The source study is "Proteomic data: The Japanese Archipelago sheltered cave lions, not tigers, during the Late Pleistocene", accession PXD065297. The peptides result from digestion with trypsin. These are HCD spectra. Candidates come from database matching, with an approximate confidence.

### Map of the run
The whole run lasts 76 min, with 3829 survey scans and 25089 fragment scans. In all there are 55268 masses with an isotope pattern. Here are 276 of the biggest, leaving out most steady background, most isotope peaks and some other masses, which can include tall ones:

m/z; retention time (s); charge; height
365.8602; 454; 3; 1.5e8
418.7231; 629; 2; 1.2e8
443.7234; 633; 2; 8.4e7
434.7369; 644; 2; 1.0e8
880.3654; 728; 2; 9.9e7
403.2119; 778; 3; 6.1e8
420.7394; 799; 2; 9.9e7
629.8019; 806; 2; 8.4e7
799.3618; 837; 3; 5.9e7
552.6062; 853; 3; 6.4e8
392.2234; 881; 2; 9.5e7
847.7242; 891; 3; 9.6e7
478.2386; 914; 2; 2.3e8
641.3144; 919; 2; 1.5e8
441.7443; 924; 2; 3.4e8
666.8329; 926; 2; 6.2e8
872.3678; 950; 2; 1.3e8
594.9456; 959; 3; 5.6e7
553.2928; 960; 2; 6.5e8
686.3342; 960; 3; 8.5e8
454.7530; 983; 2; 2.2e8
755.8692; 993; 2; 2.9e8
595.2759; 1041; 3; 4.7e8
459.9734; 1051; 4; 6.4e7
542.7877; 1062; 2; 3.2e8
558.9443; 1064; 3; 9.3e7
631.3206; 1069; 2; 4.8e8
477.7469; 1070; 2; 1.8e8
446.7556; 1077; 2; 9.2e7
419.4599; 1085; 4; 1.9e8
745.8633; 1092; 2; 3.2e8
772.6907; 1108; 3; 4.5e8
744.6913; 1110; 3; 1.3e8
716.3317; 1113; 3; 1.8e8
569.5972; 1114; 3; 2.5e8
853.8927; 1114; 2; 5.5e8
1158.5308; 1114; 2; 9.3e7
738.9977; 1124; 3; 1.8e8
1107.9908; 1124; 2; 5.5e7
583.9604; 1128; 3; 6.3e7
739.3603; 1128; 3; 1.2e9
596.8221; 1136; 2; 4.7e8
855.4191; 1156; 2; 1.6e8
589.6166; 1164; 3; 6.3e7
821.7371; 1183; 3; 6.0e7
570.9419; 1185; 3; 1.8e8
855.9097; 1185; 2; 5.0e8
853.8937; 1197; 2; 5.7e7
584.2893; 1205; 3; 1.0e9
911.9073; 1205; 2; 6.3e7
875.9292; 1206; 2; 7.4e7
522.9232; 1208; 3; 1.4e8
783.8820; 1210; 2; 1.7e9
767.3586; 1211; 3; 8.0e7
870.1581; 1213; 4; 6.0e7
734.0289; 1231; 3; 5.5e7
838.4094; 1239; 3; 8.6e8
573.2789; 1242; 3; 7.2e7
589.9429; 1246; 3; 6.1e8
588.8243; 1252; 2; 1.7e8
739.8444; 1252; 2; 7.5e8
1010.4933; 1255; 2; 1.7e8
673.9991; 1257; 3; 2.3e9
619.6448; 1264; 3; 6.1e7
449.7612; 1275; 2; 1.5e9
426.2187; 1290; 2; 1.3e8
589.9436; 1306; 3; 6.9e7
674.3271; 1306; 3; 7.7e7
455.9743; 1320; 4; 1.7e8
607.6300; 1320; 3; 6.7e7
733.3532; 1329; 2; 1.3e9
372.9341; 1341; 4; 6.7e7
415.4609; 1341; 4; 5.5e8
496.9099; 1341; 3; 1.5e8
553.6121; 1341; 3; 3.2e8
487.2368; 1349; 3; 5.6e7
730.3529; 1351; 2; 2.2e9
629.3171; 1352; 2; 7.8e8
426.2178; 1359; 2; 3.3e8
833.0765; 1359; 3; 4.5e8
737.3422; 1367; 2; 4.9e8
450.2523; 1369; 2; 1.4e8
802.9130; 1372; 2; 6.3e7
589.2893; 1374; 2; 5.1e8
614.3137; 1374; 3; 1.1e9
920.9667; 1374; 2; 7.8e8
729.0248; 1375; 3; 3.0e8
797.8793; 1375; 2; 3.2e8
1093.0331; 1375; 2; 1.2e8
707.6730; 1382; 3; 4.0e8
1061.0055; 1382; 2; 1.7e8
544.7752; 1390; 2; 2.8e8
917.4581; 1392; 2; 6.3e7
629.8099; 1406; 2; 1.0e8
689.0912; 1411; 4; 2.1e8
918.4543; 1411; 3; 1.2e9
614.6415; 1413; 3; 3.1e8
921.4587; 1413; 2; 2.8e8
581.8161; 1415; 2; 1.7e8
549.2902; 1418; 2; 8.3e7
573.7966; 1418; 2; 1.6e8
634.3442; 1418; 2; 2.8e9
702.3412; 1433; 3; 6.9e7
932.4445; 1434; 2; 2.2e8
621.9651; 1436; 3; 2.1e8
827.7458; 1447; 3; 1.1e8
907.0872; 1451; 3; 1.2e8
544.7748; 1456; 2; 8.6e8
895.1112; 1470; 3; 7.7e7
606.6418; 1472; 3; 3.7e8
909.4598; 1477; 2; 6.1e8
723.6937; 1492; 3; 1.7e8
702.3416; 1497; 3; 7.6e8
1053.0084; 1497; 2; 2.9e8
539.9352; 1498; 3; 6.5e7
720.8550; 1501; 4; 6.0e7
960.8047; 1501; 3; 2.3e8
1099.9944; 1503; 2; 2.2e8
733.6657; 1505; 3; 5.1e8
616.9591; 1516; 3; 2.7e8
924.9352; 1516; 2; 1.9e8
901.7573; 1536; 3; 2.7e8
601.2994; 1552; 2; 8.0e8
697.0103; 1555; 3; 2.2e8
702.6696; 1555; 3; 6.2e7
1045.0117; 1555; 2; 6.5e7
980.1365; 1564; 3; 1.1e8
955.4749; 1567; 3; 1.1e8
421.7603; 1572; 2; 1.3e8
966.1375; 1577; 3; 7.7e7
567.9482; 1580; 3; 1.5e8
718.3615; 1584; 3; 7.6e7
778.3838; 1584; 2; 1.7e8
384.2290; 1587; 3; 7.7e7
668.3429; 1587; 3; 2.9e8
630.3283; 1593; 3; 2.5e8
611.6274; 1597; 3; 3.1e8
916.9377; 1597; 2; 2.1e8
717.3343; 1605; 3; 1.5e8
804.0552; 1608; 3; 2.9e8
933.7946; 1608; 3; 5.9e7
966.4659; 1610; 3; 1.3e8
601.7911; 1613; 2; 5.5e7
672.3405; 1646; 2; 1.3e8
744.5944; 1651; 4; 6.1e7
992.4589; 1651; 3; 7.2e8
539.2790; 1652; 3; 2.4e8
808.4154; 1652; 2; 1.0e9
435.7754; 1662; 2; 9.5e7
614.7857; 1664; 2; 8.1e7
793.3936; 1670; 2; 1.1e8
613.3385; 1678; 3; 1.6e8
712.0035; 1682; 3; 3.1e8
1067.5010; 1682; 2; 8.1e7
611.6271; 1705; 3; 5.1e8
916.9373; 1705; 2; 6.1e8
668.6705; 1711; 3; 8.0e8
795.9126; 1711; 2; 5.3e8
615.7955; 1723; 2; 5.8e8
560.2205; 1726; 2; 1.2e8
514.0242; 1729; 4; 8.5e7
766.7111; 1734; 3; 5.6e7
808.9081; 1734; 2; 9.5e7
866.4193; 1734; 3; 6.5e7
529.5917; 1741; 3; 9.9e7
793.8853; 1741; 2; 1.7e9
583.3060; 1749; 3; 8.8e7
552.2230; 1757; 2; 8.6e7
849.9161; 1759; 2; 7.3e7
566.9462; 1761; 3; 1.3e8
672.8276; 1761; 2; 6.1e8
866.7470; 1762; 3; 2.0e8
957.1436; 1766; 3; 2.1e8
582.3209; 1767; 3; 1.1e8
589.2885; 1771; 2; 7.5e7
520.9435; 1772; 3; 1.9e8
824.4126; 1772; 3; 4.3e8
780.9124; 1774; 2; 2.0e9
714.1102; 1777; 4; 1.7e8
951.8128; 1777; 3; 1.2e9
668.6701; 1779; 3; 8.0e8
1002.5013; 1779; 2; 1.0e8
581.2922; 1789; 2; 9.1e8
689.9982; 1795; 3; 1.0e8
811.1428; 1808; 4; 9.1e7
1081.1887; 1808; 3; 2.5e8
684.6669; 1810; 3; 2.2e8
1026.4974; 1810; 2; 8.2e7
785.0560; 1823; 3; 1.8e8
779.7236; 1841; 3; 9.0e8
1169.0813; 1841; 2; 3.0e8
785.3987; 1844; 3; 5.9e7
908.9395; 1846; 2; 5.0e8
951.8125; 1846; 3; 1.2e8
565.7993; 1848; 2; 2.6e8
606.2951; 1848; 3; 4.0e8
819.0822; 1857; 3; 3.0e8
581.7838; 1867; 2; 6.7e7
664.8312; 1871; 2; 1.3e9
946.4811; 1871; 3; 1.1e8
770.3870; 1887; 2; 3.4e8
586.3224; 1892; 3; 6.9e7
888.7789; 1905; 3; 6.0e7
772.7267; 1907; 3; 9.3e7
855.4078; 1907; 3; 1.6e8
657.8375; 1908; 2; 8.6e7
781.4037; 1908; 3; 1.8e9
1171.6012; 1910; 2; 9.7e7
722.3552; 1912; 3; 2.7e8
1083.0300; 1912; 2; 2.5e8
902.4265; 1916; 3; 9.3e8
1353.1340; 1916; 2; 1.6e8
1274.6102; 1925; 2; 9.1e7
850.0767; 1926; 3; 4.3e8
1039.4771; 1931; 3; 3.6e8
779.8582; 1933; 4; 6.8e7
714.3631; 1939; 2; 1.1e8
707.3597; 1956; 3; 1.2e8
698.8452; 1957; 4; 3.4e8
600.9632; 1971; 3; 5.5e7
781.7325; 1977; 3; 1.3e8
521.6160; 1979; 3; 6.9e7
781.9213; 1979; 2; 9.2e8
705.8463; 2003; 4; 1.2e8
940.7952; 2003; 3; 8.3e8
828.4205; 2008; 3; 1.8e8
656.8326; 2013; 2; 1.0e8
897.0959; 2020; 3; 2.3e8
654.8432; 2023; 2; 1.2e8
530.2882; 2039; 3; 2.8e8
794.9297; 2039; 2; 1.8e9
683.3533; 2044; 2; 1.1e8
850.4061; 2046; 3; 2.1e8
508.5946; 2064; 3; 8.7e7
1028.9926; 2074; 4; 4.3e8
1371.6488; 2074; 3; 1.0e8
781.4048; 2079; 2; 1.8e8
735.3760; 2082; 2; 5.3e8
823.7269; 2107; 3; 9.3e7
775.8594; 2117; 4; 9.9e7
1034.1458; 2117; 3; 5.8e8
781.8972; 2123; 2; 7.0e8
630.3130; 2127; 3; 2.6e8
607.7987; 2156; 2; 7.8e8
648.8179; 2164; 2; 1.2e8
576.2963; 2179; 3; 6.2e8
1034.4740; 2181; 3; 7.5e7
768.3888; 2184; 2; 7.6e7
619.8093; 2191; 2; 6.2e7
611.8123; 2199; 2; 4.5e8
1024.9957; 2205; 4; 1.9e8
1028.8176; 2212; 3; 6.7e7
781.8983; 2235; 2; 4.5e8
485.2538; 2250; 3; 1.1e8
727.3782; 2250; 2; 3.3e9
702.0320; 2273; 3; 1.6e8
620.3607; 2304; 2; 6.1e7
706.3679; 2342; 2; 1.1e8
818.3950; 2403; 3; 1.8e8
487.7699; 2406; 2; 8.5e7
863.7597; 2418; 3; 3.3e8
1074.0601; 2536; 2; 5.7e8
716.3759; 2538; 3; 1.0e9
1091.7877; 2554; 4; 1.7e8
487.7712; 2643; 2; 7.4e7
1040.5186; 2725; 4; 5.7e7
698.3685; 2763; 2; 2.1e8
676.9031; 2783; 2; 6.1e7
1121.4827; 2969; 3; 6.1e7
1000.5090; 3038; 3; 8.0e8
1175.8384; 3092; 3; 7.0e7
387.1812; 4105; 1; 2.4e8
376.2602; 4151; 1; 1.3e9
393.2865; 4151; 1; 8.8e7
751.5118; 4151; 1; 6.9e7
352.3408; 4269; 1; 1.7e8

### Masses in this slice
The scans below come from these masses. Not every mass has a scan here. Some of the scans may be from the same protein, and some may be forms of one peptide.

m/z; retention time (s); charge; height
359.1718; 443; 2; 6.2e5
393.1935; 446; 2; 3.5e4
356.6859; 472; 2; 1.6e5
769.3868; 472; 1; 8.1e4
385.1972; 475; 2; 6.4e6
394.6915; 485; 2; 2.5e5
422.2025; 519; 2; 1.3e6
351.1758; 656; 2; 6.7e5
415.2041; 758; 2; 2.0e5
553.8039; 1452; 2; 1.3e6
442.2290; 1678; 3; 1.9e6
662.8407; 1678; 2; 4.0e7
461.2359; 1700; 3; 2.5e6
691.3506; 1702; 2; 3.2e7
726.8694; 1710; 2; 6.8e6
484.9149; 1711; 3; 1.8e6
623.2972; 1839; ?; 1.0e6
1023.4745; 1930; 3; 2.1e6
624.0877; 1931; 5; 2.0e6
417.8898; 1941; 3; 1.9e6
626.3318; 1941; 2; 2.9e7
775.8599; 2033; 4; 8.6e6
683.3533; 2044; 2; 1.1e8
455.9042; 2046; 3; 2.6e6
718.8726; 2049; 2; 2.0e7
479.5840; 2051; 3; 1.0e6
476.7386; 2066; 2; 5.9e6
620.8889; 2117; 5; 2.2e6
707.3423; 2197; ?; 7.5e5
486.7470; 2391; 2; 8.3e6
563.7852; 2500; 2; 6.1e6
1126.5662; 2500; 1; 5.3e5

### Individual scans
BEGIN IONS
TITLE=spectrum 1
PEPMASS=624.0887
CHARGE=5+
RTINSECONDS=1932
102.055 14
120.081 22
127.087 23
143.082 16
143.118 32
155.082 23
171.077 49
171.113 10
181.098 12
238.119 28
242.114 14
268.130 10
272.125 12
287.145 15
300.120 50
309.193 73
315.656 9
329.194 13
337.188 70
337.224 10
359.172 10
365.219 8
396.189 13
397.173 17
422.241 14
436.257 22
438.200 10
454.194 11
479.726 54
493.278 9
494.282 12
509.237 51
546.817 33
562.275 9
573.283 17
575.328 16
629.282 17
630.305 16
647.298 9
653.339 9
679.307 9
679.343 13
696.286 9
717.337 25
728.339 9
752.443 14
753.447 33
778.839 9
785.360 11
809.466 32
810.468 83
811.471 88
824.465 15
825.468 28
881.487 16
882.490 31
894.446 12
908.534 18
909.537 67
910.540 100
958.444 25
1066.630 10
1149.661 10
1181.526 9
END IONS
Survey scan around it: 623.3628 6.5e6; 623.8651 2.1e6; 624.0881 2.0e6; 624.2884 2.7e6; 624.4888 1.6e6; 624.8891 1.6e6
Peptide call: GLP(+15.99)GPP(+15.99)GAP(+15.99)GPQGFQGPP(+15.99)GEP(+15.99)GEP(+15.99)GASGPM(+15.99)GPR (less likely)
Protein: Collagen type I alpha 1 chain (COL1A1, A0A8C8Y4U8, Panthera leo), if the peptide is right
Assignments:
* 479.726 = y10++
* 143.118 = a2
* 717.337 = y7
* 958.444 = y10
* 120.081 = imm F
* 573.283 = y5
* 629.282 = y13++
* 630.305 = y6
* 287.145 = y5++
* 102.055 = imm E
* 679.343 = b8
* 329.194 = y3
* 894.446 = y10-CH4SO
* 171.113 = b2
* 359.172 = y7++
* 778.839 = y16++
* 315.656 = y6++
* 653.339 = y7-CH4SO

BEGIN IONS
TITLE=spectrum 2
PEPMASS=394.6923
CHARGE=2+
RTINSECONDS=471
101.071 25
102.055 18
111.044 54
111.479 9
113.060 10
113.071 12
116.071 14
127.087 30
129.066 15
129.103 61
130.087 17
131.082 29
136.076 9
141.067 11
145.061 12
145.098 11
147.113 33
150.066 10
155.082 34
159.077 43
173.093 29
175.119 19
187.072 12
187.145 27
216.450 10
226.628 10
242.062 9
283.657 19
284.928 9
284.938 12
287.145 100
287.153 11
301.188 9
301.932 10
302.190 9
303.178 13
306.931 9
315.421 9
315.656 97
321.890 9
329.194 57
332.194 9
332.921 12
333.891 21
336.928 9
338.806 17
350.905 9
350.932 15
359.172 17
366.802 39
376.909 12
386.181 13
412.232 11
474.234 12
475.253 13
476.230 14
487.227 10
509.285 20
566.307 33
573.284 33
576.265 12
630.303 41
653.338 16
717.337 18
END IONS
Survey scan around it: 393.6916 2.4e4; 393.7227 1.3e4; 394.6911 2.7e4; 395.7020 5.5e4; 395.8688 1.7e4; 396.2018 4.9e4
Peptide call: ASGPM(+15.99)GPR (highly likely)
Protein: Collagen type I alpha 1 chain (COL1A1, A0A8C8Y4U8, Panthera leo)
Assignments:
* 287.145 = y5++
* 315.656 = y6++
* 329.194 = y3
* 159.077 = b2
* 630.303 = y6
* 566.307 = y6-CH4SO
* 573.284 = y5
* 131.082 = a2
* 509.285 = y5-CH4SO
* 175.119 = y1
* 283.657 = y6-CH4SO++
* 717.337 = y7
* 359.172 = y7++
* 653.338 = y7-CH4SO
* 476.230 = y4
* 386.181 = precursor-NH3++
* 141.067 = b2-H2O
* 412.232 = y4-CH4SO

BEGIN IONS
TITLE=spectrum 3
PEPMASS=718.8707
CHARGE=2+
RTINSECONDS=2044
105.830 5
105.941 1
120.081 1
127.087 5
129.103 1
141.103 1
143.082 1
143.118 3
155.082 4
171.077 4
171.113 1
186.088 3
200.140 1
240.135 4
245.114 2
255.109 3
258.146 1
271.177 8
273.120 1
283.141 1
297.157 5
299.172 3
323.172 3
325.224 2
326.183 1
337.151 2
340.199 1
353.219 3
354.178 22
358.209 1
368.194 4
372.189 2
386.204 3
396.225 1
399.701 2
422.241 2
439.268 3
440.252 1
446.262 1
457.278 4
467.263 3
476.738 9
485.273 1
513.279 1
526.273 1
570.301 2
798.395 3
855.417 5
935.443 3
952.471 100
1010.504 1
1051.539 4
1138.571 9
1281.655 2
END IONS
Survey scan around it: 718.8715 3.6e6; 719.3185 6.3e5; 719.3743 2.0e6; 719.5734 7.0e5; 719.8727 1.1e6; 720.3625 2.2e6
Peptide call: AGGISVPGPMGPSGPR (almost certain)
Protein: Collagen type I alpha 1 chain (COL1A1, A0A8C8Y4U8, Panthera leo)
Assignments:
* 952.471 = y10
* 1138.571 = y12
* 476.738 = y10++
* 271.177 = a4
* 127.087 = internal PG-CO
* 855.417 = y9
* 155.082 = internal PG
* 240.135 = internal GIS-H2O
* 368.194 = b5-H2O
* 457.278 = a6
* 1051.539 = y11
* 186.088 = b3
* 467.263 = b6-H2O
* 143.118 = internal GI-CO
* 798.395 = y8
* 299.172 = b4
* 935.443 = y10-NH3
* 386.204 = b5
* 570.301 = y6
* 399.701 = y8++
* 485.273 = b6
* 358.209 = a5
* 513.279 = y5
* 258.146 = internal GIS
* 526.273 = y11++
* 171.113 = internal GI

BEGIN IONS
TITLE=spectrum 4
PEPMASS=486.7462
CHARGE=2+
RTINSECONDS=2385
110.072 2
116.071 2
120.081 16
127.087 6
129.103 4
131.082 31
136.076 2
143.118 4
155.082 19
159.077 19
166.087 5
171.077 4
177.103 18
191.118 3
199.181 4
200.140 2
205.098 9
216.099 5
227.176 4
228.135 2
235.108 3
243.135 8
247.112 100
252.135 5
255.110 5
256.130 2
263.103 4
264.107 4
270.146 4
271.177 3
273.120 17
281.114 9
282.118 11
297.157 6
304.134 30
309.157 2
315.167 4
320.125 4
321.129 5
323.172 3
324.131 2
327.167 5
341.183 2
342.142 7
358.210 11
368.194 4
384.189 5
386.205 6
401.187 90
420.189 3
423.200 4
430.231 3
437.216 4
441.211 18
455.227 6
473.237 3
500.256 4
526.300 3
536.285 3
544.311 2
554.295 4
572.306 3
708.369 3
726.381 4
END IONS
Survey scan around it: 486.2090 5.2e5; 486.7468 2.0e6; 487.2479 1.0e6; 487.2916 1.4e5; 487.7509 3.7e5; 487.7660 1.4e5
Peptide call: SAGGISVPGPM (almost certain)
Protein: Collagen type I alpha 1 chain (COL1A1, A0A8C8Y4U8, Panthera leo)
Assignments:
* 247.112 = y2
* 401.187 = y4
* 131.082 = a2
* 304.134 = y3
* 159.077 = b2
* 155.082 = internal PG
* 273.120 = b4
* 358.210 = a5
* 386.205 = b5
* 455.227 = b6-H2O
* 127.087 = internal PG-CO
* 255.110 = b4-H2O
* 252.135 = internal PGP
* 216.099 = b3
* 554.295 = b7-H2O
* 500.256 = y5
* 368.194 = b5-H2O
* 315.167 = internal GGIS
* 726.381 = b9
* 572.306 = b7
* 473.237 = b6
* 708.369 = b9-H2O
* 341.183 = internal SVPG
* 228.135 = internal GGI
* 544.311 = a7

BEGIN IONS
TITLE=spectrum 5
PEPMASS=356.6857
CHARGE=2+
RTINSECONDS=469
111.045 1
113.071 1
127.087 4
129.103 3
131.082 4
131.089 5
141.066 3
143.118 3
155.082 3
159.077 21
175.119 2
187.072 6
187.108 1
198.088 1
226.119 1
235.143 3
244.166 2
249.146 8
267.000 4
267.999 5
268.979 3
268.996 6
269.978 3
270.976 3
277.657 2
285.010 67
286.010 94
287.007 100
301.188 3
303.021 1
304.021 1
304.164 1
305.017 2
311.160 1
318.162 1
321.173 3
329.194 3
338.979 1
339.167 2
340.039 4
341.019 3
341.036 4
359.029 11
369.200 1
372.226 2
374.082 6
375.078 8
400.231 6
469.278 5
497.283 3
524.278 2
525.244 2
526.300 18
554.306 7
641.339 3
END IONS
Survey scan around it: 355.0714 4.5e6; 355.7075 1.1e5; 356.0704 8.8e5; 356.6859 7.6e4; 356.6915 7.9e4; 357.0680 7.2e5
Peptide call: DAGPAGPK (highly likely)
Protein: Collagen type I alpha 1 chain (COL1A1, A0A8C8Y4U8, Panthera leo)
Assignments:
* 159.077 = a2
* 526.300 = y6
* 187.072 = b2
* 469.278 = y5
* 301.188 = y3
* 235.143 = y5++
* 129.103 = y1-H2O
* 244.166 = y2
* 372.226 = y4

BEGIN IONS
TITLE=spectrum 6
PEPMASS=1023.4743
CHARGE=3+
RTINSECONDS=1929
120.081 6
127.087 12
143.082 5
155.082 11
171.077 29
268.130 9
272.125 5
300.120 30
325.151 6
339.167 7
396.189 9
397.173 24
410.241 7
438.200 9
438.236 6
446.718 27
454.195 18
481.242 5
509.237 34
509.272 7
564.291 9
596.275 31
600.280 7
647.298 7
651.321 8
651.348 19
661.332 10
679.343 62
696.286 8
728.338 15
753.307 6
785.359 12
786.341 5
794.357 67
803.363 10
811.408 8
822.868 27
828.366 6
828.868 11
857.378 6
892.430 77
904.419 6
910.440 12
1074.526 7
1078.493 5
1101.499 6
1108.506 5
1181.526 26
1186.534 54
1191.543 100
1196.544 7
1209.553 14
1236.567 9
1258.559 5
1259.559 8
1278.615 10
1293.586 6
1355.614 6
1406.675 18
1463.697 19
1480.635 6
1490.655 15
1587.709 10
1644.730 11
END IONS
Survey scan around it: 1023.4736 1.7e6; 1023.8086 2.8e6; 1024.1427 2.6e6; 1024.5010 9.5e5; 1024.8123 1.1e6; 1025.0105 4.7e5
Peptide call: GLP(+15.99)GPP(+15.99)GAP(+15.99)GPQGFQGPP(+15.99)GEPGEPGASGPMGPR (less likely)
Protein: Collagen type I alpha 1 chain (COL1A1, A0A8C8Y4U8, Panthera leo), if the peptide is right
Assignments:
* 679.343 = b8
* 1186.534 = y25-H2O++
* 509.237 = internal P(+15.99)GPP(+15.99)GA
* 300.120 = internal P(+15.99)GE
* 171.077 = internal P(+15.99)G
* 397.173 = internal PP(+15.99)GE
* 651.348 = a8
* 1463.697 = b16
* 1406.675 = b15
* 454.195 = internal P(+15.99)GEPG
* 127.087 = internal GP-CO
* 155.082 = internal GP
* 1278.615 = b14
* 661.332 = b8-H2O
* 268.130 = internal P(+15.99)GP
* 396.189 = internal P(+15.99)GPQ
* 438.200 = internal P(+15.99)GPP(+15.99)G
* 410.241 = a5
* 1074.526 = b12
* 600.280 = internal P(+15.99)GPQGF
* 339.167 = internal PP(+15.99)GA
* 325.151 = internal GPP(+15.99)G
* 1101.499 = y23-H2O++
* 1355.614 = y29-H2O++
* 120.081 = imm F
* 438.236 = b5
* 143.082 = internal P(+15.99)G-CO

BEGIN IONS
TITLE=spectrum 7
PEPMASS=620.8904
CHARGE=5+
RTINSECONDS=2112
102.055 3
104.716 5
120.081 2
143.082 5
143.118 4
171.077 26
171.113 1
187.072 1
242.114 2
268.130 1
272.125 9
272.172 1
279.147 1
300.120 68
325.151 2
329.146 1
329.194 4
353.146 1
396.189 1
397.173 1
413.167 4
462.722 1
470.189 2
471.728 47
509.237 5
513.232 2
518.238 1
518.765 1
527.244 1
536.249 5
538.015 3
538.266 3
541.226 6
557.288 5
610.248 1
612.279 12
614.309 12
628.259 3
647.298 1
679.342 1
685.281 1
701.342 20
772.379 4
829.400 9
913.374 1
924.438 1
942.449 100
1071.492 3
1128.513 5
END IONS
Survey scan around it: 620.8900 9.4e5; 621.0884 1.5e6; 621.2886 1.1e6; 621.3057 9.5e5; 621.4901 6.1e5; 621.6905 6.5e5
Peptide call: no peptide assigned

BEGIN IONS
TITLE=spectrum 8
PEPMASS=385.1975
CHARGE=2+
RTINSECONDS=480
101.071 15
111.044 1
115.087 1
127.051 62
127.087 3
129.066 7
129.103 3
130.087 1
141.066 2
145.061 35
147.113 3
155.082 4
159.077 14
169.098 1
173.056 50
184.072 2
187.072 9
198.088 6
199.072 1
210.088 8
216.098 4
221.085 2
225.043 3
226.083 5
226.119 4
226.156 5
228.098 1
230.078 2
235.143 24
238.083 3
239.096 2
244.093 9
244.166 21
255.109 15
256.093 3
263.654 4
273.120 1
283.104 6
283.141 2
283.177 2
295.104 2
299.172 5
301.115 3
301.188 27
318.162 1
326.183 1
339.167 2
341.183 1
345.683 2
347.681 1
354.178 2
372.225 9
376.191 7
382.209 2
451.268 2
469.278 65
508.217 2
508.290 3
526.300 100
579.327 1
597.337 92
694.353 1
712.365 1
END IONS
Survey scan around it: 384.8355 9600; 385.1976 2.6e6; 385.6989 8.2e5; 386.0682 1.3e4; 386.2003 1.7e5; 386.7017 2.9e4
Against scan 5, the neutral mass is about 57.02 Da heavier. Recurring here: scan 5's y2, y3, y4, y5, y5++ and y6. Moved by the same mass: that scan's b2 to 244.093 (b3 here).
Peptide call: GDAGPAGPK (almost certain)
Protein: Collagen type I alpha 1 chain (COL1A1, A0A8C8Y4U8, Panthera leo)
Assignments:
* 526.300 = y6
* 597.337 = y7
* 469.278 = y5
* 173.056 = b2
* 145.061 = a2
* 301.188 = y3
* 235.143 = y5++
* 244.166 = y2
* 101.071 = internal AG-CO
* 159.077 = internal DA-CO
* 244.093 = b3
* 372.225 = y4
* 187.072 = internal DA
* 129.066 = internal AG
* 376.191 = precursor-H2O++
* 283.104 = b4-H2O
* 299.172 = y7++
* 226.156 = y2-H2O
* 226.083 = b3-H2O
* 155.082 = internal GP
* 263.654 = y6++
* 226.119 = internal AGP
* 216.098 = a3
* 147.113 = y1
* 129.103 = y1-H2O
* 127.087 = internal GP-CO
* 301.115 = b4
* 283.177 = y3-H2O
* 508.217 = b7-H2O
* 283.141 = internal GPAG
* 130.087 = y1-NH3
* 712.365 = y8
* 273.120 = a4
* 694.353 = y8-H2O
* 169.098 = internal PA
* 347.681 = y8-H2O++

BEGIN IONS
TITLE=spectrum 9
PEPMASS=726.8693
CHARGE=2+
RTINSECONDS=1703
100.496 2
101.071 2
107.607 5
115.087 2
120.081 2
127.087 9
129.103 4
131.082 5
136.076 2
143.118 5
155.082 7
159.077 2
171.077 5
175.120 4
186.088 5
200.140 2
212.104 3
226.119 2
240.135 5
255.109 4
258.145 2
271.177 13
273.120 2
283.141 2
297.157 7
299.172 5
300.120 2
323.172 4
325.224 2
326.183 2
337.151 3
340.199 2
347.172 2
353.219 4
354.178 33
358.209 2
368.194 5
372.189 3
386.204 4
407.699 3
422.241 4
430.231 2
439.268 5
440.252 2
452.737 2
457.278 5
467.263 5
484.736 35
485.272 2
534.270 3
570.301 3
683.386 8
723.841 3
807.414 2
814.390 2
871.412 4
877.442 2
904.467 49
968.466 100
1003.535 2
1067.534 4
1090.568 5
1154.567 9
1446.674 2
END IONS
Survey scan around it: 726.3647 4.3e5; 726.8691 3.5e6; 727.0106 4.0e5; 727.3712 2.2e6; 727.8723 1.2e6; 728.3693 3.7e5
Relative to scan 3, this peptide measures about 16.00 Da heavier. The peaks in common include scan 3's b3, b4, b5, b6 and y6. Moved by the same mass, divided by the ion's charge: scan 3's y8 to 814.390, y8++ to 407.699, y9 to 871.412, y10 to 968.466, y10++ to 484.736.
Peptide call: AGGISVPGPM(+15.99)GPSGPR (highly likely); AGGISVPGP(+15.99)MGPSGPR (less likely)
Protein: Collagen type I alpha 1 chain (COL1A1, A0A8C8Y4U8, Panthera leo)
Assignments (top candidate):
* 968.466 = y10
* 904.467 = y10-CH4SO
* 484.736 = y10++
* 271.177 = a4
* 127.087 = internal PG-CO
* 1154.567 = y12
* 155.082 = internal PG
* 299.172 = b4
* 467.263 = b6-H2O
* 457.278 = a6
* 368.194 = b5-H2O
* 240.135 = internal GIS-H2O
* 186.088 = b3
* 1090.568 = y12-CH4SO
* 871.412 = y9
* 386.204 = b5
* 175.120 = y1
* 1067.534 = y11
* 570.301 = y6
* 407.699 = y8++
* 534.270 = y11++
* 485.272 = b6
* 452.737 = y10-CH4SO++
* 814.390 = y8
* 358.209 = a5
* 101.071 = a2
* 807.414 = y9-CH4SO
* 1003.535 = y11-CH4SO
* 258.145 = internal GIS

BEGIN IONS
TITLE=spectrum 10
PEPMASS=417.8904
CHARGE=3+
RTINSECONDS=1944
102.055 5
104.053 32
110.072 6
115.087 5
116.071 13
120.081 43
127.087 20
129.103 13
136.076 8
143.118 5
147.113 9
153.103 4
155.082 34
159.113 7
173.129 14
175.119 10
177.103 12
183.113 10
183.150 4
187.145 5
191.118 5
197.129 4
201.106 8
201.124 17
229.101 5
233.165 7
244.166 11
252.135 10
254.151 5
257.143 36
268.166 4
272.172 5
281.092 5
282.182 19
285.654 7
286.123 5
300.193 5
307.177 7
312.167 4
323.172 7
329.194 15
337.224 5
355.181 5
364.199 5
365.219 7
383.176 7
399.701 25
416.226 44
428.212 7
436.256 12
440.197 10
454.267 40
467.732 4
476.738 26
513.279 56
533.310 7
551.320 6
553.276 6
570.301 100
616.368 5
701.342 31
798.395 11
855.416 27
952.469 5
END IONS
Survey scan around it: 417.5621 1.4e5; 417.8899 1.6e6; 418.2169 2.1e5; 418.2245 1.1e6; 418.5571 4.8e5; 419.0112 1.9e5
Relative to scan 3, the neutral mass is about 185.08 Da lighter. The peaks in common include that scan's y5, y6, y8, y8++, y9, y10 and y10++. Shifted by that mass: scan 3's b5 to 201.124 (b2 here), b6 to 300.193 (b3 here).
Peptide call: ISVPGPMGPSGPR (almost certain)
Protein: Collagen type I alpha 1 chain (COL1A1, A0A8C8Y4U8, Panthera leo)
Assignments:
* 570.301 = y6
* 513.279 = y5
* 416.226 = y4
* 454.267 = b5
* 257.143 = y5++
* 155.082 = internal PG
* 104.053 = imm M
* 701.342 = y7
* 855.416 = y9
* 476.738 = y10++
* 399.701 = y8++
* 127.087 = internal PG-CO
* 282.182 = b3-H2O
* 201.124 = b2
* 329.194 = y3
* 173.129 = a2
* 436.256 = b5-H2O
* 798.395 = y8
* 252.135 = internal PGP
* 440.197 = internal PGPMG
* 175.119 = y1
* 183.113 = b2-H2O
* 201.106 = internal PM-CO
* 428.212 = y9++
* 285.654 = y6++
* 533.310 = b6-H2O
* 383.176 = internal PGPM
* 551.320 = b6
* 553.276 = y6-NH3
* 286.123 = internal GPM
* 254.151 = internal VPG
* 300.193 = b3
* 229.101 = internal PM
* 952.469 = y10
* 272.172 = y2
* 197.129 = internal VP
* 312.167 = y3-NH3
* 467.732 = y10-H2O++

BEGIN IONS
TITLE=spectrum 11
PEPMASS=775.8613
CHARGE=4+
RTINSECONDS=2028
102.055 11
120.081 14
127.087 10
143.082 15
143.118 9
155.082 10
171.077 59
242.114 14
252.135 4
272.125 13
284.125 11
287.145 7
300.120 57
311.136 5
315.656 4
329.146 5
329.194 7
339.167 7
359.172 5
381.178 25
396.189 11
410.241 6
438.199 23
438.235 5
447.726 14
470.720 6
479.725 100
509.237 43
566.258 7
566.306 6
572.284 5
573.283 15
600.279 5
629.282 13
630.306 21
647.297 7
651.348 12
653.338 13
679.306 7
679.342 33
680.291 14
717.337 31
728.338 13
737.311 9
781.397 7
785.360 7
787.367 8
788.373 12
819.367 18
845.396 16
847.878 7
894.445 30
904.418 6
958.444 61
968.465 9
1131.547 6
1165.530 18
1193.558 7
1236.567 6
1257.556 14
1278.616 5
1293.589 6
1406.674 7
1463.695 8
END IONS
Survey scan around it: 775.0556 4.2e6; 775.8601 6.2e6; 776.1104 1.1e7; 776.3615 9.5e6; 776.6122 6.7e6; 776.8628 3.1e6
Peptide call: GLP(+15.99)GPP(+15.99)GAP(+15.99)GPQGFQGPPGEP(+15.99)GEP(+15.99)GASGPM(+15.99)GPR (less likely); GLP(+15.99)GPP(+15.99)GAP(+15.99)GPQGFQGPPGEP(+15.99)GEP(+15.99)GASGP(+15.99)MGPR (less likely)
Protein: Collagen type I alpha 1 chain (COL1A1, A0A8C8Y4U8, Panthera leo), if the peptide is right
Assignments (top candidate):
* 479.725 = y10++
* 958.444 = y10
* 171.077 = internal P(+15.99)G
* 300.120 = internal GEP(+15.99)
* 509.237 = internal P(+15.99)GPP(+15.99)GA
* 679.342 = b8
* 717.337 = y7
* 894.445 = y10-CH4SO
* 381.178 = internal P(+15.99)GPP(+15.99)
* 438.199 = internal P(+15.99)GPP(+15.99)G
* 630.306 = y6
* 819.367 = y17++
* 845.396 = y9
* 143.082 = internal P(+15.99)G-CO
* 573.283 = y5
* 120.081 = imm F
* 1257.556 = y13
* 447.726 = y10-CH4SO++
* 242.114 = internal P(+15.99)GA
* 629.282 = y13++
* 653.338 = y7-CH4SO
* 788.373 = y8
* 651.348 = a8
* 284.125 = internal PGE
* 396.189 = internal P(+15.99)GPQ
* 102.055 = imm E
* 127.087 = internal GP-CO
* 155.082 = internal GP
* 143.118 = a2
* 1463.695 = b16
* 787.367 = y17-CH4SO++
* 329.194 = y3
* 781.397 = y9-CH4SO
* 1193.558 = y13-CH4SO
* 1406.674 = b15
* 847.878 = y18++
* 287.145 = y5++
* 339.167 = internal PP(+15.99)GA
* 470.720 = y10-H2O++
* 566.306 = y6-CH4SO
* 410.241 = a5
* 1131.547 = b13
* 359.172 = y7++
* 1278.616 = b14
* 329.146 = internal P(+15.99)GAS
* 600.279 = internal P(+15.99)GPQGF
* 438.235 = b5
* 315.656 = y6++
* 252.135 = internal GPP

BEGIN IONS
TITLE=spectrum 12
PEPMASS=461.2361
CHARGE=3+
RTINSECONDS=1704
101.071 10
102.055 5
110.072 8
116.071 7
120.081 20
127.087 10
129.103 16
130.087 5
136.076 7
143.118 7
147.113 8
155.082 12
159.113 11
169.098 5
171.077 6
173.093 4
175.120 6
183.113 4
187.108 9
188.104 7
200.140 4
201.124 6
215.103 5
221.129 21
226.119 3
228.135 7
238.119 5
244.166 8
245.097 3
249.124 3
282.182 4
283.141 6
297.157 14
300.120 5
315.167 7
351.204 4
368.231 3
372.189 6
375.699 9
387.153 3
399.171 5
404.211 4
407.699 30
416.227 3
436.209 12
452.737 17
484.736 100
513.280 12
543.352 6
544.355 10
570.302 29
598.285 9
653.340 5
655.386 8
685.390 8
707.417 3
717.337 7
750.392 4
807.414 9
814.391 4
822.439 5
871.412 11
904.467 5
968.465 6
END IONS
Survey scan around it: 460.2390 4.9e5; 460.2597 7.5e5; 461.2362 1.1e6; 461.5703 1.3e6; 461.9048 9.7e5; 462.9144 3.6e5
Against scan 9, this peptide measures about 71.04 Da lighter. Shared peaks include that scan's y1, y6, y8, y8++, y9, y10 and y10++. Moved by the same mass: scan 9's b4 to 228.135 (b3 here), b5 to 315.167 (b4 here).
Peptide call: GGISVPGPM(+15.99)GPSGPR (highly likely)
Protein: Collagen type I alpha 1 chain (COL1A1, A0A8C8Y4U8, Panthera leo)
Assignments:
* 484.736 = y10++
* 407.699 = y8++
* 570.302 = y6
* 452.737 = y10-CH4SO++
* 297.157 = b4-H2O
* 513.280 = y5
* 155.082 = internal PG
* 436.209 = y9++
* 871.412 = y9
* 159.113 = internal SV-CO
* 127.087 = internal PG-CO
* 375.699 = y8-CH4SO++
* 807.414 = y9-CH4SO
* 187.108 = internal SV
* 315.167 = b4
* 228.135 = b3
* 717.337 = y7
* 201.124 = internal IS
* 968.465 = y10
* 175.120 = y1
* 169.098 = internal SV-H2O
* 653.340 = y7-CH4SO
* 399.171 = internal PGPM(+15.99)
* 904.467 = y10-CH4SO
* 750.392 = y8-CH4SO
* 183.113 = internal IS-H2O
* 351.204 = internal VPGP
* 814.391 = y8
* 404.211 = y9-CH4SO++
* 200.140 = a3
* 245.097 = internal PM(+15.99)
* 416.227 = y4

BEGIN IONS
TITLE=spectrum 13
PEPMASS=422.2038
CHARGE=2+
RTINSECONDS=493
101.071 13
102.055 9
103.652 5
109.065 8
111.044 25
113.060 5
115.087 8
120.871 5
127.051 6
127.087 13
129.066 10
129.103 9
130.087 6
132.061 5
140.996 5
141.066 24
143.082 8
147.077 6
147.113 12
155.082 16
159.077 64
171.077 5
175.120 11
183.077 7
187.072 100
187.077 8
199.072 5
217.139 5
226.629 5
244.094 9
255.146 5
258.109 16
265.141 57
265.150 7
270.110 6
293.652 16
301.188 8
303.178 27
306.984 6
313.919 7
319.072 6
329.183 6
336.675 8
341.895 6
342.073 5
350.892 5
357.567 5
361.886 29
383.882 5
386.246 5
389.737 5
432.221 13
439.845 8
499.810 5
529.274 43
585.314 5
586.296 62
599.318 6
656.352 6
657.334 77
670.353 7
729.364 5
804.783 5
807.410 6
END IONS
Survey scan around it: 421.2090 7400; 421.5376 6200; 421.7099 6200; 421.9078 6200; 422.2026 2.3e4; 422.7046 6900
Peptide call: GEAGPQ(+0.98)GAR (almost certain)
Protein: Collagen type I alpha 1 chain (COL1A1, A0A8C8Y4U8, Panthera leo)
Assignments:
* 187.072 = b2
* 657.334 = y7
* 159.077 = a2
* 586.296 = y6
* 265.141 = y5++
* 529.274 = y5
* 303.178 = y3
* 155.082 = internal GP
* 293.652 = y6++
* 258.109 = b3
* 127.087 = internal GP-CO
* 101.071 = internal AG-CO
* 432.221 = y4
* 175.120 = y1
* 129.066 = internal AG
* 102.055 = imm E

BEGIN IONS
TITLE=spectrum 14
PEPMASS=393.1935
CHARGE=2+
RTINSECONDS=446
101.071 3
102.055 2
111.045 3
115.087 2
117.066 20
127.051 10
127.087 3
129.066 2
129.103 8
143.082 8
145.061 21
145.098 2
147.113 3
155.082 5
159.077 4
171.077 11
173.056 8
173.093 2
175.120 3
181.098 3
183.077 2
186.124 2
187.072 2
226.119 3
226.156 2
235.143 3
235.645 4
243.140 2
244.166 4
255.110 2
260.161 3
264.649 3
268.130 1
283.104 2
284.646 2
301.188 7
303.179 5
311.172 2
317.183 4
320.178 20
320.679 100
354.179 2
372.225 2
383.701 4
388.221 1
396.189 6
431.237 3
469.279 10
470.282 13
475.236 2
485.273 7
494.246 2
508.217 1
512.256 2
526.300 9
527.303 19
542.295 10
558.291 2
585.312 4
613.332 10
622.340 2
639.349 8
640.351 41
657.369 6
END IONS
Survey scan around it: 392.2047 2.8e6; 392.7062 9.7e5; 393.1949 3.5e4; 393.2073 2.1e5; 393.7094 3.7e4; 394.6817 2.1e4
Relative to scan 8, this peptide measures about 15.99 Da heavier. Shared peaks include scan 8's b2, y1, y2, y3 and y4. Shifted by that mass, divided by the ion's charge: that scan's y5 to 485.273, y5++ to 243.140, y6 to 542.295, y7 to 613.332.
Peptide call: GDAGP(+15.99)AGPK (about even); GDAGPAGP(+15.99)K (less likely)
Protein: Collagen type I alpha 1 chain (COL1A1, A0A8C8Y4U8, Panthera leo), if the peptide is right
Assignments (top candidate):
* 145.061 = a2
* 542.295 = y6
* 613.332 = y7
* 173.056 = b2
* 129.103 = y1-H2O
* 485.273 = y5
* 301.188 = y3
* 244.166 = y2
* 147.113 = y1
* 243.140 = y5++
* 226.156 = y2-H2O
* 283.104 = b4-H2O
* 372.225 = y4

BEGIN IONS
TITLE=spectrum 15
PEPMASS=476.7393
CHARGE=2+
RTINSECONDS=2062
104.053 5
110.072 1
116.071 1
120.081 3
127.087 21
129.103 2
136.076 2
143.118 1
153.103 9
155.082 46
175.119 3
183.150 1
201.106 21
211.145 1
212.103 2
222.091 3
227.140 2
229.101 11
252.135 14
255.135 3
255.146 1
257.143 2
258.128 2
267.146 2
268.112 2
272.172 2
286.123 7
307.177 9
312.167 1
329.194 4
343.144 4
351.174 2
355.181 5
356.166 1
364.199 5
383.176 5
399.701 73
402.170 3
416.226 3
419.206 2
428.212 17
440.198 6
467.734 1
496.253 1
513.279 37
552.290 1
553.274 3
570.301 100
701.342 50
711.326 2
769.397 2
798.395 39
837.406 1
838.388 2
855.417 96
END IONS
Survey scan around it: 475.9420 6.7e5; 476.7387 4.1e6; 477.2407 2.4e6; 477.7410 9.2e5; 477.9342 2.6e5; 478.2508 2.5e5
Relative to scan 10, the neutral mass is about 299.19 Da lighter. The peaks in common include that scan's y5, y5++, y6, y7, y8, y8++, y9 and y9++. Moved by the same mass: scan 10's b5 to 155.082 (b2 here), b6 to 252.135 (b3 here).
Peptide call: PGPMGPSGPR (almost certain)
Protein: Collagen type I alpha 1 chain (COL1A1, A0A8C8Y4U8, Panthera leo)
Assignments:
* 570.301 = y6
* 855.417 = y9
* 399.701 = y8++
* 701.342 = y7
* 155.082 = b2
* 798.395 = y8
* 513.279 = y5
* 201.106 = internal PM-CO
* 127.087 = a2
* 428.212 = y9++
* 252.135 = b3
* 229.101 = internal PM
* 286.123 = internal GPM
* 440.198 = b5
* 355.181 = a4
* 104.053 = imm M
* 383.176 = b4
* 343.144 = internal GPMG
* 329.194 = y3
* 175.119 = y1
* 416.226 = y4
* 553.274 = y6-NH3
* 838.388 = y9-NH3
* 257.143 = y5++
* 351.174 = y7++
* 419.206 = y9-H2O++
* 272.172 = y2
* 255.146 = y2-NH3
* 837.406 = y9-H2O
* 496.253 = y5-NH3
* 312.167 = y3-NH3
* 467.734 = precursor-H2O++
* 552.290 = y6-H2O

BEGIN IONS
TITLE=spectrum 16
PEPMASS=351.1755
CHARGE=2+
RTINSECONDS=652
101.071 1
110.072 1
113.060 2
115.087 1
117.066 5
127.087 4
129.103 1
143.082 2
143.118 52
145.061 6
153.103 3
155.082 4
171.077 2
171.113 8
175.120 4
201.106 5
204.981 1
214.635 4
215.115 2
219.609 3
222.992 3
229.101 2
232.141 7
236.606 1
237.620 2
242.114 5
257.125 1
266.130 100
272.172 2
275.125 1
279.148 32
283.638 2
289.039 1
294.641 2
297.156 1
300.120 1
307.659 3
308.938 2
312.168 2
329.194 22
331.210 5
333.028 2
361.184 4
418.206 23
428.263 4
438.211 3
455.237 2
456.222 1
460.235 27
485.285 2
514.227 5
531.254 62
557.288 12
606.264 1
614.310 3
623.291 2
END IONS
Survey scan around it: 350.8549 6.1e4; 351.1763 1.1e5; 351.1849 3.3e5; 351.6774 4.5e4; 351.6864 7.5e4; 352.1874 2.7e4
Peptide call: SGPMGPR (almost certain)
Protein: Collagen type I alpha 1 chain (COL1A1, A0A8C8Y4U8, Panthera leo)
Assignments:
* 279.148 = y5++
* 460.235 = y4
* 329.194 = y3
* 557.288 = y5
* 145.061 = b2
* 242.114 = b3
* 117.066 = a2
* 175.120 = y1
* 614.310 = y6
* 307.659 = y6++
* 272.172 = y2
* 312.168 = y3-NH3

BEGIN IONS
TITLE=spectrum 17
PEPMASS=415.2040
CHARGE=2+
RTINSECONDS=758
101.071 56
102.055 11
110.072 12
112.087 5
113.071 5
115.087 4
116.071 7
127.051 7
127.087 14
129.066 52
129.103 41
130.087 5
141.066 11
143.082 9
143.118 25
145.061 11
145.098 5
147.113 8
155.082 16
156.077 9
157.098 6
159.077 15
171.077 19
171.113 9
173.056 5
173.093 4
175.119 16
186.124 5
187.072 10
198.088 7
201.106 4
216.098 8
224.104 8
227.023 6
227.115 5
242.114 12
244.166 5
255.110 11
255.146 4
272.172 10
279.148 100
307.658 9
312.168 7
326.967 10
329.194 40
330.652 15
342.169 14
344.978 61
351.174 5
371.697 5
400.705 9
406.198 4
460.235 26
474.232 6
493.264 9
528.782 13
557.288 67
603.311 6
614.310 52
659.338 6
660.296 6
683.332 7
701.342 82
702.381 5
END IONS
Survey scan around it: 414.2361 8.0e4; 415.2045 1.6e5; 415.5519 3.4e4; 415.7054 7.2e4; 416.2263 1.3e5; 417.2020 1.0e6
Compared with scan 16, this peptide measures about 128.06 Da heavier. The peaks in common include that scan's y1, y2, y3, y4, y5, y5++, y6 and y6++.
Peptide call: GASGPMGPR (almost certain)
Protein: Collagen type I alpha 1 chain (COL1A1, A0A8C8Y4U8, Panthera leo)
Assignments:
* 279.148 = y5++
* 701.342 = y7
* 557.288 = y5
* 101.071 = a2
* 614.310 = y6
* 129.066 = b2
* 329.194 = y3
* 460.235 = y4
* 175.119 = y1
* 155.082 = internal GP
* 159.077 = internal AS
* 342.169 = y7-H2O++
* 127.087 = internal GP-CO
* 242.114 = internal SGP
* 255.110 = b4-H2O
* 145.061 = internal SG
* 141.066 = internal AS-H2O
* 272.172 = y2
* 307.658 = y6++
* 224.104 = internal SGP-H2O
* 216.098 = b3
* 683.332 = y7-H2O
* 198.088 = b3-H2O
* 312.168 = y3-NH3
* 127.051 = internal SG-H2O
* 351.174 = y7++
* 112.087 = imm R-NH3
* 255.146 = y2-NH3
* 406.198 = precursor-H2O++

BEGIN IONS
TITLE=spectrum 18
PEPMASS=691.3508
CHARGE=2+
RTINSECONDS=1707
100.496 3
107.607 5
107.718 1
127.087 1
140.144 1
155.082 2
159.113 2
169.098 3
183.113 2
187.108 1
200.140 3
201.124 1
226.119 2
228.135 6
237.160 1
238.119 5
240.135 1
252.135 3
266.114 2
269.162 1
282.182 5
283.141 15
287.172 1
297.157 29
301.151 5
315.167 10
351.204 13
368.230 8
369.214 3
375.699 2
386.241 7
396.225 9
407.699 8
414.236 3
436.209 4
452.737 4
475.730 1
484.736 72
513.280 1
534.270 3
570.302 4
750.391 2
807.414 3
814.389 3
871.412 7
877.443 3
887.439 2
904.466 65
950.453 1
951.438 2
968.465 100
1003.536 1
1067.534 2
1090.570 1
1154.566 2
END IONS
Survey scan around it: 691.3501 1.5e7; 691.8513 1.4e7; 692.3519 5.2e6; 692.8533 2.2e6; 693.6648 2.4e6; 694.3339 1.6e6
Same neutral mass as scan 12, in a different charge state and at about the same time. Shared peaks include scan 12's y5, y6, y8, y8++, y9, y9++, y10 and y10++.
Peptide call: GGISVPGPM(+15.99)GPSGPR (highly likely); GGISVPGP(+15.99)MGPSGPR (less likely)
Protein: Collagen type I alpha 1 chain (COL1A1, A0A8C8Y4U8, Panthera leo)
Assignments (top candidate):
* 968.465 = y10
* 484.736 = y10++
* 904.466 = y10-CH4SO
* 297.157 = b4-H2O
* 351.204 = internal VPGP
* 315.167 = b4
* 396.225 = b5-H2O
* 407.699 = y8++
* 386.241 = a5
* 871.412 = y9
* 228.135 = b3
* 452.737 = y10-CH4SO++
* 570.302 = y6
* 436.209 = y9++
* 814.389 = y8
* 534.270 = y11++
* 414.236 = b5
* 807.414 = y9-CH4SO
* 200.140 = a3
* 169.098 = internal SV-H2O
* 252.135 = internal PGP
* 1154.566 = y12
* 183.113 = internal IS-H2O
* 1067.534 = y11
* 159.113 = internal SV-CO
* 155.082 = internal PG
* 750.391 = y8-CH4SO
* 951.438 = y10-NH3
* 375.699 = y8-CH4SO++
* 201.124 = internal IS
* 513.280 = y5
* 127.087 = internal PG-CO
* 187.108 = internal SV
* 1090.570 = y12-CH4SO
* 1003.536 = y11-CH4SO
* 475.730 = y10-H2O++
* 950.453 = y10-H2O
* 287.172 = a4

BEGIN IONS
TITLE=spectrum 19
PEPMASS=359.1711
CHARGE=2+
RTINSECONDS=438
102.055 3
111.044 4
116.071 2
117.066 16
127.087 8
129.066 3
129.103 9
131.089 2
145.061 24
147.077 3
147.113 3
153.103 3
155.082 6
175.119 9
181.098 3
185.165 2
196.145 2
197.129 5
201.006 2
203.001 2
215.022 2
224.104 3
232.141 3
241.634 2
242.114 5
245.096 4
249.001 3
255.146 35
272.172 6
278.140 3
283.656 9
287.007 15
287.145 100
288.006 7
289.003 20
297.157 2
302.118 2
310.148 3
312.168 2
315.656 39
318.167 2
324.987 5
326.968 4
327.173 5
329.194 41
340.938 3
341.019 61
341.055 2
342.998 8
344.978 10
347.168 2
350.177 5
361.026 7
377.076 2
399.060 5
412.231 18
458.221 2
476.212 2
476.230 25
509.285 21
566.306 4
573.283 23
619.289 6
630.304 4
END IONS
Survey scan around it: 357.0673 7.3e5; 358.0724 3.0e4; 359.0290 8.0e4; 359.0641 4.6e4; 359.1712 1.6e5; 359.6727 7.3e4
Relative to scan 16, the neutral mass is about 15.99 Da heavier. Shared peaks include scan 16's b2, b3, y1, y2 and y3. Moved by the same mass, divided by the ion's charge: scan 16's y4 to 476.230, y5 to 573.283, y5++ to 287.145, y6 to 630.304, y6++ to 315.656.
Peptide call: SGPM(+15.99)GPR (almost certain)
Protein: Collagen type I alpha 1 chain (COL1A1, A0A8C8Y4U8, Panthera leo)
Assignments:
* 287.145 = y5++
* 329.194 = y3
* 315.656 = y6++
* 255.146 = y2-NH3
* 476.230 = y4
* 145.061 = b2
* 573.283 = y5
* 509.285 = y5-CH4SO
* 412.231 = y4-CH4SO
* 117.066 = a2
* 175.119 = y1
* 283.656 = y6-CH4SO++
* 127.087 = internal GP-CO
* 155.082 = internal GP
* 272.172 = y2
* 327.173 = precursor-CH4SO++
* 242.114 = b3
* 630.304 = y6
* 245.096 = internal PM(+15.99)
* 566.306 = y6-CH4SO
* 224.104 = b3-H2O
* 302.118 = internal GPM(+15.99)
* 312.168 = y3-NH3
* 458.221 = y4-H2O

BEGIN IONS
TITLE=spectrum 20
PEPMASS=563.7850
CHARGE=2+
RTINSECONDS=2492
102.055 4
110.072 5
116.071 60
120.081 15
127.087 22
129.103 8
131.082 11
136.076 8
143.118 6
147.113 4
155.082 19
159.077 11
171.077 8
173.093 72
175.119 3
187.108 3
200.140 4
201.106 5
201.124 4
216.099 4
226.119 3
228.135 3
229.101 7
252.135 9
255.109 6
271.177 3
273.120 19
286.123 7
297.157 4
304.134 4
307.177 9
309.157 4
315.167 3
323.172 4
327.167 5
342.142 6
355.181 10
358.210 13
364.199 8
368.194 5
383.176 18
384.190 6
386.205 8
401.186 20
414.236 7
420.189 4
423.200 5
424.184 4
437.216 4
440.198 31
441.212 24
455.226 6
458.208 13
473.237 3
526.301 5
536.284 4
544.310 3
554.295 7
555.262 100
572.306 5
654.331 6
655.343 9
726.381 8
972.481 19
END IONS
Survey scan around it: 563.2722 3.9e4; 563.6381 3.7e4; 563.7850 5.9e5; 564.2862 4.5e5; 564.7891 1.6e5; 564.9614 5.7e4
Relative to scan 4, the neutral mass is about 154.08 Da heavier. Recurring here: that scan's b2, b3, b4, b5, b6, b7 and b9. Shifted by that mass: that scan's y2 to 401.186 (y4 here), y3 to 458.208 (y5 here), y4 to 555.262 (y6 here), y5 to 654.331 (y7 here).
Peptide call: SAGGISVPGPMGP (almost certain)
Protein: Collagen type I alpha 1 chain (COL1A1, A0A8C8Y4U8, Panthera leo)
Assignments:
* 555.262 = y6
* 173.093 = y2
* 116.071 = y1
* 440.198 = internal PGPMG
* 401.186 = y4
* 155.082 = y2-H2O
* 273.120 = b4
* 383.176 = y4-H2O
* 458.208 = y5
* 358.210 = a5
* 131.082 = a2
* 159.077 = b2
* 252.135 = internal PGP
* 386.205 = b5
* 726.381 = b9
* 554.295 = b7-H2O
* 229.101 = internal PM
* 286.123 = y3-H2O
* 455.226 = b6-H2O
* 654.331 = y7
* 255.109 = b4-H2O
* 201.106 = internal PM-CO
* 572.306 = b7
* 368.194 = b5-H2O
* 216.099 = b3
* 304.134 = y3
* 201.124 = internal IS
* 473.237 = b6
* 544.310 = a7
* 228.135 = internal GGI
* 187.108 = internal SV
* 315.167 = internal GGIS

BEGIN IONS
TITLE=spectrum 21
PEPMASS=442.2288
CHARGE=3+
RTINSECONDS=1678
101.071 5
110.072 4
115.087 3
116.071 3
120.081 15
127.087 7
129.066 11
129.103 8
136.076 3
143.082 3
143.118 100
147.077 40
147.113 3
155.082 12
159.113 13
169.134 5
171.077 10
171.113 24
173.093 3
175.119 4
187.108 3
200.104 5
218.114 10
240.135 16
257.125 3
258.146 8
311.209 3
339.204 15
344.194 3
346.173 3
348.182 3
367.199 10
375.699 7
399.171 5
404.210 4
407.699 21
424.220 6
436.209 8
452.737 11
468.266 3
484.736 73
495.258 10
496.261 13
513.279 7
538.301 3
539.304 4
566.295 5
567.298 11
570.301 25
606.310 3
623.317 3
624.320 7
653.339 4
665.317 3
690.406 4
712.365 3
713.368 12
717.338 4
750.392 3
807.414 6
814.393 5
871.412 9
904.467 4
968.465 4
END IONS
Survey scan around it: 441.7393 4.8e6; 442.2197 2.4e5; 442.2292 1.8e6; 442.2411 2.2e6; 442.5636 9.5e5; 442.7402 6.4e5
Relative to scan 12, the neutral mass is about 57.02 Da lighter. Recurring here: that scan's y6, y7, y8, y8++, y9, y9++, y10 and y10++. Moved by the same mass: scan 12's b3 to 171.113 (b2 here), b4 to 258.146 (b3 here).
Peptide call: GISVPGPM(+15.99)GPSGPR (highly likely)
Protein: Collagen type I alpha 1 chain (COL1A1, A0A8C8Y4U8, Panthera leo)
Assignments:
* 143.118 = a2
* 484.736 = y10++
* 570.301 = y6
* 171.113 = b2
* 407.699 = y8++
* 240.135 = b3-H2O
* 339.204 = b4-H2O
* 159.113 = internal SV-CO
* 155.082 = internal PG
* 452.737 = y10-CH4SO++
* 871.412 = y9
* 258.146 = b3
* 436.209 = y9++
* 375.699 = y8-CH4SO++
* 513.279 = y5
* 127.087 = internal PG-CO
* 807.414 = y9-CH4SO
* 200.104 = y4-NH3++
* 399.171 = internal PGPM(+15.99)
* 814.393 = y8
* 653.339 = y7-CH4SO
* 717.338 = y7
* 175.119 = y1
* 968.465 = y10
* 904.467 = y10-CH4SO
* 404.210 = y9-CH4SO++
* 187.108 = internal SV
* 750.392 = y8-CH4SO

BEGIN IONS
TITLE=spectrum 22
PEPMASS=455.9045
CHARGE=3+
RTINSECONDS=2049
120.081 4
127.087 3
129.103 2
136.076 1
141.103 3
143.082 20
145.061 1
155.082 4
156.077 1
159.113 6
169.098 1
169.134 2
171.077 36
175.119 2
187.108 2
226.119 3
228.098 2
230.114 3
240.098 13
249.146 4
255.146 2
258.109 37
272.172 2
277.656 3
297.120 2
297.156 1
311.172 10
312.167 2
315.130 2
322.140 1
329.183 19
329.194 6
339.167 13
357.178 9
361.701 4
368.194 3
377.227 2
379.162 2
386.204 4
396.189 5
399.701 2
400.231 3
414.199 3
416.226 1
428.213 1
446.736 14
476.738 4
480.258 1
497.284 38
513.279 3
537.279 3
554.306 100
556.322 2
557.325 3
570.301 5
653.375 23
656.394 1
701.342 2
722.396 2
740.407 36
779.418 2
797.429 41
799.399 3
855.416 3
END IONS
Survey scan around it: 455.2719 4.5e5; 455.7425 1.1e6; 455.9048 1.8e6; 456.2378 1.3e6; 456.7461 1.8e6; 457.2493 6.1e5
Compared with scan 12, the neutral mass is about 15.99 Da lighter. Recurring here: scan 12's y1, y4, y5 and y6. Moved by the same mass, divided by the ion's charge: scan 12's y7 to 701.342, y8++ to 399.701, y9 to 855.416, y9++ to 428.213, y10++ to 476.738.
Peptide call: GGISVPGPMGPSGPR (highly likely)
Protein: Collagen type I alpha 1 chain (COL1A1, A0A8C8Y4U8, Panthera leo)
Assignments:
* 329.194 = y3
* 570.301 = y6
* 476.738 = y10++
* 855.416 = y9
* 513.279 = y5
* 399.701 = y8++
* 175.119 = y1
* 255.146 = y2-NH3
* 701.342 = y7
* 312.167 = y3-NH3
* 272.172 = y2
* 297.156 = b4-H2O
* 416.226 = y4
* 428.213 = y9++

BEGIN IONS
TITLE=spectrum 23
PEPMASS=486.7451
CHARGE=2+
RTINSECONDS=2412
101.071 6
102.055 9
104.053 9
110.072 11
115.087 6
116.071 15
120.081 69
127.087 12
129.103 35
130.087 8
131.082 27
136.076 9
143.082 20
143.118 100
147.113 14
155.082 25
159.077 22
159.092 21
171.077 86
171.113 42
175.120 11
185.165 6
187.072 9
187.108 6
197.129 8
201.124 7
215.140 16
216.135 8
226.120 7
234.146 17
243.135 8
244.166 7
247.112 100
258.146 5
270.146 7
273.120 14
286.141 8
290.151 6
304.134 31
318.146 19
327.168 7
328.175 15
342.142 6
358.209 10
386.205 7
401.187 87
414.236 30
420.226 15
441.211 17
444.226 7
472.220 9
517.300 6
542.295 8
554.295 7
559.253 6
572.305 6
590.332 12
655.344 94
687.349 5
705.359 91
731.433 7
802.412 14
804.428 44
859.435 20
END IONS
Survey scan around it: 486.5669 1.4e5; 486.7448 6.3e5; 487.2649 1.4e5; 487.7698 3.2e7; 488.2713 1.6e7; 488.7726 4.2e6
Same precursor as scan 4 and at about the same time. The peaks in common include that scan's b2, b4, b5, b7, y2, y3 and y4.
Peptide call: SAGGISVPGPM (almost certain)
Protein: Collagen type I alpha 1 chain (COL1A1, A0A8C8Y4U8, Panthera leo)
Assignments:
* 247.112 = y2
* 401.187 = y4
* 304.134 = y3
* 131.082 = a2
* 159.077 = b2
* 273.120 = b4
* 358.209 = a5
* 104.053 = imm M
* 386.205 = b5
* 554.295 = b7-H2O
* 572.305 = b7
* 258.146 = internal GIS

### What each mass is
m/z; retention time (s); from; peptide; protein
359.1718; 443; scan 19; SGPM(+15.99)GPR; COL1A1
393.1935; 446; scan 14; GDAGP(+15.99)AGPK (uncertain); COL1A1, if the peptide is right
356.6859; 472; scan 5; DAGPAGPK; COL1A1
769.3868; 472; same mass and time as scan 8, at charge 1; GDAGPAGPK; COL1A1
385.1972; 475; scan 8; GDAGPAGPK; COL1A1
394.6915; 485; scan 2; ASGPM(+15.99)GPR; COL1A1
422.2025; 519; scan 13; GEAGPQ(+0.98)GAR; COL1A1
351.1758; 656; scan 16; SGPMGPR; COL1A1
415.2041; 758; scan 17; GASGPMGPR; COL1A1
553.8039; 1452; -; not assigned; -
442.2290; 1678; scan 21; GISVPGPM(+15.99)GPSGPR; COL1A1
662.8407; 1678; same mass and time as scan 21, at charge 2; GISVPGPM(+15.99)GPSGPR; COL1A1
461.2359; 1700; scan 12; GGISVPGPM(+15.99)GPSGPR; COL1A1
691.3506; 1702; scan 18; GGISVPGPM(+15.99)GPSGPR (site uncertain); COL1A1
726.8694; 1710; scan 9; AGGISVPGPM(+15.99)GPSGPR (site uncertain); COL1A1
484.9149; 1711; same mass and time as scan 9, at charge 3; AGGISVPGPM(+15.99)GPSGPR (site uncertain); COL1A1
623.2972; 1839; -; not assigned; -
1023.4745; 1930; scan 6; GLP(+15.99)GPP(+15.99)GAP(+15.99)GPQGFQGPP(+15.99)GEPGEPGASGPMGPR (only a guess); COL1A1, if the peptide is right
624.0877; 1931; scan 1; GLP(+15.99)GPP(+15.99)GAP(+15.99)GPQGFQGPP(+15.99)GEP(+15.99)GEP(+15.99)GASGPM(+15.99)GPR (only a guess); COL1A1, if the peptide is right
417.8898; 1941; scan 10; ISVPGPMGPSGPR; COL1A1
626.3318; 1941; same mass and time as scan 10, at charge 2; ISVPGPMGPSGPR; COL1A1
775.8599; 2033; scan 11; GLP(+15.99)GPP(+15.99)GAP(+15.99)GPQGFQGPPGEP(+15.99)GEP(+15.99)GASGPM(+15.99)GPR (only a guess); COL1A1, if the peptide is right
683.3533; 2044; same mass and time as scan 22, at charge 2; GGISVPGPMGPSGPR; COL1A1
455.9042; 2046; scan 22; GGISVPGPMGPSGPR; COL1A1
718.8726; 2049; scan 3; AGGISVPGPMGPSGPR; COL1A1
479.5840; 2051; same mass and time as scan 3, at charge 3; AGGISVPGPMGPSGPR; COL1A1
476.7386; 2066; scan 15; PGPMGPSGPR; COL1A1
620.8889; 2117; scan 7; not assigned; -
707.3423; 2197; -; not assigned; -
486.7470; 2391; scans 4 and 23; SAGGISVPGPM; COL1A1
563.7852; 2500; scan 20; SAGGISVPGPMGP; COL1A1
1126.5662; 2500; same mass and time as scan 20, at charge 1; SAGGISVPGPMGP; COL1A1

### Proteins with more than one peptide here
- Scans 2, 3, 4, 5, 8, 9, 10, 12, 13, 15, 16, 17, 18, 19, 20, 21, 22 and 23: 13 peptides of Collagen type I alpha 1 chain (COL1A1, A0A8C8Y4U8, Panthera leo). These scans cover residues 168-184, 209-217, 275-283 and 350-358 of its 1461 residues. Scans 1, 6, 11 and 14 may belong here too.